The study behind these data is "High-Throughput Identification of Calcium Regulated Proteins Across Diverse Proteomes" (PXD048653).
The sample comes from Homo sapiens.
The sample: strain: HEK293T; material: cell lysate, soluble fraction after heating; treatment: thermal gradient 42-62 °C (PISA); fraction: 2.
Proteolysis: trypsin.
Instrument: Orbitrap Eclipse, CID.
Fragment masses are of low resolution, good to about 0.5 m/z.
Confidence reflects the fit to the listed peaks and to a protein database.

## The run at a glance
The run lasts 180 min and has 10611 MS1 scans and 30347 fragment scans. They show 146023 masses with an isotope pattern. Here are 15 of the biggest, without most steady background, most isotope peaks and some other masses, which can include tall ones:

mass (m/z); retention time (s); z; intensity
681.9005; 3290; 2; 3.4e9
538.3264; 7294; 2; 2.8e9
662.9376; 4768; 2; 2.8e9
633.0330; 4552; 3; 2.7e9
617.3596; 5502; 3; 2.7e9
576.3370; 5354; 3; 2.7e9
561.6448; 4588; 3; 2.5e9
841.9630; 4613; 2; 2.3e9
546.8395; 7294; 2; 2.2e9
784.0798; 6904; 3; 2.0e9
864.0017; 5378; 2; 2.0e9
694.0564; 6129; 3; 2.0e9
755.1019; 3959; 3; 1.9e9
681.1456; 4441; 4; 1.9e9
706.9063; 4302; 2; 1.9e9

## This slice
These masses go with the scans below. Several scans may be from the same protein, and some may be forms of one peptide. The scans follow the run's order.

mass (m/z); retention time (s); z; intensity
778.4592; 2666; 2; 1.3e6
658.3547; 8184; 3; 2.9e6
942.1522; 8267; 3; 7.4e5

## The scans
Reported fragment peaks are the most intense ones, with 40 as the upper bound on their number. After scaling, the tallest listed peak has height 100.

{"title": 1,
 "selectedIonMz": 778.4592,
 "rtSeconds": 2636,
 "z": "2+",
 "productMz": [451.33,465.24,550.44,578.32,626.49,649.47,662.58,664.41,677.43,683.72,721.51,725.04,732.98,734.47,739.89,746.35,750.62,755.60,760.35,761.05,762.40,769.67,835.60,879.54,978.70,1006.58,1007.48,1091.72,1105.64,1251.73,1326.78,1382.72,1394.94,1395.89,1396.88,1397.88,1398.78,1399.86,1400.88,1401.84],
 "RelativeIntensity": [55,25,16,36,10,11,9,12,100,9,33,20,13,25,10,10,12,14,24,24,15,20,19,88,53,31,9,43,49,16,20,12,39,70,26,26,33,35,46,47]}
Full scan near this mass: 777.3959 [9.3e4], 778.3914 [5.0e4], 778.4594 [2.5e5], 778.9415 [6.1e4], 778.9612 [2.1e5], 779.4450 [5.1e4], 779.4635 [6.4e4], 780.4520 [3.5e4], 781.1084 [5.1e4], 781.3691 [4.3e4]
Labelled peaks: y1+ +K[+304.2071] 451.33, y2+ +V 550.44, y3+ +N 664.41, y4+ +G 721.51, y6+ +TG 879.54, y7+ +V 978.70, y8+ +L 1091.72, b1+ +[+304.2071]-C[+57.0215] 465.24, b2+ +L 578.32, b3+ +V 677.43, b5+ +TG 835.60, b7+ +GN 1006.58, b8+ +V 1105.64, a3+ 649.47, p-H2O++ 769.67, b7+ iso1 1007.48
Sequence: [+304.2071]-C[+57.0215]LVTGGNVK[+304.2071]
Certainty: 0.99

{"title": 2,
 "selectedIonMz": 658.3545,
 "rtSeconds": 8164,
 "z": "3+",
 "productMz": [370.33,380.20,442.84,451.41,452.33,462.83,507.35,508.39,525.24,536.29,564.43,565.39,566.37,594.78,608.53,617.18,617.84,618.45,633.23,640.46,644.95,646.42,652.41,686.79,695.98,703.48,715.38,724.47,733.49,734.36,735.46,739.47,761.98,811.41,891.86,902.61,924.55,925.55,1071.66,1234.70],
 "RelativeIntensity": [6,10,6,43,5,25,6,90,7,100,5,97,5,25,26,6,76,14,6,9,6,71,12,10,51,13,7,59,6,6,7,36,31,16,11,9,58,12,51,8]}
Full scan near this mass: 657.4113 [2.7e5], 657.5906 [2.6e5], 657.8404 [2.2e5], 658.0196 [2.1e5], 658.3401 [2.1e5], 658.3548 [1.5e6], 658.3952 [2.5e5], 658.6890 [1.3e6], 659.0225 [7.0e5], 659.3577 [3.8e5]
Labelled peaks: y1+ +K[+304.2071] 451.41, y2+ +G 508.39, y3+ +G 565.39, y4+ +S 652.41, y5+ +S 739.47, y5++ 370.33, y6+ +Y 902.61, y7++ +F 525.24, b4+ 811.41, b5+ +I 924.55, b5++ 462.83, b6+ +F 1071.66, b6++ 536.29, b7+ +Y 1234.70, b7++ 617.84, b10++ +SSG 733.49, b11++ +G 761.98, y6-H2O++ 442.84, b9-H2O++ 695.98, b10-H2O++ 724.47, y3+ iso1 566.37, b5+ iso1 925.55
Sequence: [+304.2071]-DLYDIFYSSGGK[+304.2071]
Certainty: 0.99

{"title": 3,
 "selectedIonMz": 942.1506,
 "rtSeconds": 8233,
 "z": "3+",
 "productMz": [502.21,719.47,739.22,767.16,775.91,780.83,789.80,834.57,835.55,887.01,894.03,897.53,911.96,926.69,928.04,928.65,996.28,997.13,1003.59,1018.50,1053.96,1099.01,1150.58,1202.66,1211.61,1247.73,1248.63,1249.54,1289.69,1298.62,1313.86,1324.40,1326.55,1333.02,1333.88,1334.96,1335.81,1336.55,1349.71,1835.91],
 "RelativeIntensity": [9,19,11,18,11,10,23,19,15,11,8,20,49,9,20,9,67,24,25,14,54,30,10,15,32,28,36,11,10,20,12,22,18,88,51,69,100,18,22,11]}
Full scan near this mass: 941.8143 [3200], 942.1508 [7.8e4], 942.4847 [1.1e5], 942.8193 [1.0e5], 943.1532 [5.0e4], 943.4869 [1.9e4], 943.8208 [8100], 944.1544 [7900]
Labelled peaks: y8+ 1003.59, y9+ +F 1150.58, y10+ +P 1247.73, y18++ 996.28, y19++ +D 1053.96, b3+ +[+304.2071]-VWE 719.47, b4+ +D 834.57, b11++ 739.22, b12++ +T 789.80, b17++ 1099.01
Sequence: [+304.2071]-VWEDRPSSAGSTPFPYNPLIMR
Certainty: 0.90

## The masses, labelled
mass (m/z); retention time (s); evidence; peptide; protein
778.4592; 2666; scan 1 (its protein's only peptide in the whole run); [+304.2071]-C[+57.0215]LVTGGNVK[+304.2071]; RAD9A (rests on one peptide)
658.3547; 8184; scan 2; [+304.2071]-DLYDIFYSSGGK[+304.2071]; ZNF318
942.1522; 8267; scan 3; [+304.2071]-VWEDRPSSAGSTPFPYNPLIMR; NCOR2